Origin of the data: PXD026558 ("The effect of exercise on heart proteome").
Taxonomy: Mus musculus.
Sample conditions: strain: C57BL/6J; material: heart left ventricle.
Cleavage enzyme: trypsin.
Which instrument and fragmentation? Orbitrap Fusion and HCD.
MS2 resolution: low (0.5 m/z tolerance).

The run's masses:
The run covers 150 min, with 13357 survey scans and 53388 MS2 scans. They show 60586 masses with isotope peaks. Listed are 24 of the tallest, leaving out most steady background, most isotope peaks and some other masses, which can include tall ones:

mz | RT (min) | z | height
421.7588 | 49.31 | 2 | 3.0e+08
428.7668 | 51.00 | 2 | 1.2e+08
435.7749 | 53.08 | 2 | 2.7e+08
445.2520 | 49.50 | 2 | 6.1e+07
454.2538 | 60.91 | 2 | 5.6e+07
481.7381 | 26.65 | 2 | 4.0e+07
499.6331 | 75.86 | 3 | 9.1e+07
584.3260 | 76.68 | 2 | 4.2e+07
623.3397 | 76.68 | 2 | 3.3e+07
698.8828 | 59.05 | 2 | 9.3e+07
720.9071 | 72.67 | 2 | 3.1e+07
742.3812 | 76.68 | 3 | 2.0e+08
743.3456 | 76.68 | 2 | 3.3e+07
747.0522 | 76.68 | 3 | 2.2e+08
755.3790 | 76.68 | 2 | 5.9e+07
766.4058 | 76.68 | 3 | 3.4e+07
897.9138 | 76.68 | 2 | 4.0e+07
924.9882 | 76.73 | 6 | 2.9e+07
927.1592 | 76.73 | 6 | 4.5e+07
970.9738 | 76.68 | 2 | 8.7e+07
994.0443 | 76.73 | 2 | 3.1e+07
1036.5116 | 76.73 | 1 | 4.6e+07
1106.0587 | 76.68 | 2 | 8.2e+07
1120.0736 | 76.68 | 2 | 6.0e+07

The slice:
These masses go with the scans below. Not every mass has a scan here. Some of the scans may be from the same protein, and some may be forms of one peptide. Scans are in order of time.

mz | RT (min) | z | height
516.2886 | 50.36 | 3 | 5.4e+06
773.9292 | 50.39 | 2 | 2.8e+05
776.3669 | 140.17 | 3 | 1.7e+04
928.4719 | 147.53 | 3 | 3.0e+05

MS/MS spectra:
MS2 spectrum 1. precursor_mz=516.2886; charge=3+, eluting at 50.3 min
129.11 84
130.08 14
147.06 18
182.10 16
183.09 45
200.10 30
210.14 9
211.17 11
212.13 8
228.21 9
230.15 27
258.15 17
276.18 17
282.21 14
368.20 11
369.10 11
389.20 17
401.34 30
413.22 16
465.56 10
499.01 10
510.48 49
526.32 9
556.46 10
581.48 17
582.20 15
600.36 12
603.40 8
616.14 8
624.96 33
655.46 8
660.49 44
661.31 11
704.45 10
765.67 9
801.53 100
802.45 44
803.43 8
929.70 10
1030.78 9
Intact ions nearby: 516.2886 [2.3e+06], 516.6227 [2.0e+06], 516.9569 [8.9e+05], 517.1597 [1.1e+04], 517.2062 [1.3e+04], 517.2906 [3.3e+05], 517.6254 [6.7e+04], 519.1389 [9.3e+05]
What it could be:
1. QVASMTKPTTIIEK, very high
Assigned peaks: 129.11 [y1-H2O], 147.06 [y1], 200.10 [a2], 210.14 [b2-H2O], 211.17 [b2-NH3], 228.21 [b2], 258.15 [y2-H2O], 276.18 [y2], 282.21 [b3-NH3], 368.20 [b4-H2O], 369.10 [b4-NH3], 389.20 [y3], 401.34 [y7++], 413.22 [b8-H2O++], 465.56 [y8++], 510.48 [p-H2O+++], 581.48 [y10++], 600.36 [b6-H2O], 603.40 [y5], 624.96 [y11++], 660.49 [y12++], 704.45 [y6], 801.53 [y7], 802.45 [y7 iso1], 929.70 [y8], 1030.78 [y9]

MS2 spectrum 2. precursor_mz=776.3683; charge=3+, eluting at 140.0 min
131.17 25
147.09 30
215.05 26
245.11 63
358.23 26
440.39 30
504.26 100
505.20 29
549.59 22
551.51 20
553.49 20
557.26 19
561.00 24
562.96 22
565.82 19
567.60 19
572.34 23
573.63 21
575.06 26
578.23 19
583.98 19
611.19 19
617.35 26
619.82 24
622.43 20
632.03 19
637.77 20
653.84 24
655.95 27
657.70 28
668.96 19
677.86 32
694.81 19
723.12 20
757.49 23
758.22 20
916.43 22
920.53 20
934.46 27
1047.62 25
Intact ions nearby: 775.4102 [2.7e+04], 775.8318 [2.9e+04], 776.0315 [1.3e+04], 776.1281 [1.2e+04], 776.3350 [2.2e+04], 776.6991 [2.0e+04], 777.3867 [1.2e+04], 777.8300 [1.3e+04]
What it could be: unknown

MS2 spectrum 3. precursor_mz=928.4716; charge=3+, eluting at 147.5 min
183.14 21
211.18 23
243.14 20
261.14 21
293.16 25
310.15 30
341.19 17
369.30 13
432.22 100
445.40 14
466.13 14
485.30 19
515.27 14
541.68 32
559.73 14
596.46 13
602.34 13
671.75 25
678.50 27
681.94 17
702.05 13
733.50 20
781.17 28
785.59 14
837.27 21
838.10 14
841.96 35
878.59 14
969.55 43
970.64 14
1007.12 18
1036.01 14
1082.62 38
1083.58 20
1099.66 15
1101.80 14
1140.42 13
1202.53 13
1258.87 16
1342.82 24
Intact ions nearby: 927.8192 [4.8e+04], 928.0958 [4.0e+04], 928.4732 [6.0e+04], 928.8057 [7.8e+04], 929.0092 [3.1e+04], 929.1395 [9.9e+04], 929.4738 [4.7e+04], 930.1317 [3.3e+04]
What it could be:
1. HLEGMSDQAIMELNLPTGIPIVYEL, high
Assigned peaks: 261.14 [y2], 485.30 [b9++], 541.68 [b10++], 671.75 [b12++], 733.50 [y6], 785.59 [b14++], 841.96 [b15++], 969.55 [b9 or b18++], 1082.62 [b10], 1083.58 [b10 iso1], 1101.80 [y10], 1342.82 [b12]

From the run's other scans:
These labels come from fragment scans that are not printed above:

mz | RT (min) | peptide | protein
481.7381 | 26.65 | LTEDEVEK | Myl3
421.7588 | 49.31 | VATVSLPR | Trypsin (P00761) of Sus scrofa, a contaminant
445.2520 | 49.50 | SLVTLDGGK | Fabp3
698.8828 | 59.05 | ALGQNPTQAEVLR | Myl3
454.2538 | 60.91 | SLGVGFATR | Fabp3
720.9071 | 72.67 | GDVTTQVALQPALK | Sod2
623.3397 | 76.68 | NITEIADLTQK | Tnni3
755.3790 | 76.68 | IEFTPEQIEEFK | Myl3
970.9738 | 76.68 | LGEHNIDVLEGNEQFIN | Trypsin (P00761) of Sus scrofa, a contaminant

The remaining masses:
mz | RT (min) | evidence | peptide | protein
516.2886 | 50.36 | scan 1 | QVASMTKPTTIIEK | Fabp3
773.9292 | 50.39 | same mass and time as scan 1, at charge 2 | QVASMTKPTTIIEK | Fabp3
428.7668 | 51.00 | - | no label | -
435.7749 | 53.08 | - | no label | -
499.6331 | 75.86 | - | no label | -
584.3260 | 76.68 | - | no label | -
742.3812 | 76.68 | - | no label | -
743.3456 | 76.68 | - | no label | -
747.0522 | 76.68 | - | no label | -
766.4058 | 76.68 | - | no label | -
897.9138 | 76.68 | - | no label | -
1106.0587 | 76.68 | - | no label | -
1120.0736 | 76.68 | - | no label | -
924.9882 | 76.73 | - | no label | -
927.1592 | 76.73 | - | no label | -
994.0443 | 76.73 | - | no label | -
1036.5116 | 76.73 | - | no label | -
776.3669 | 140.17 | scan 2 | no label | -
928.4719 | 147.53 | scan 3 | HLEGMSDQAIMELNLPTGIPIVYEL | Pgam2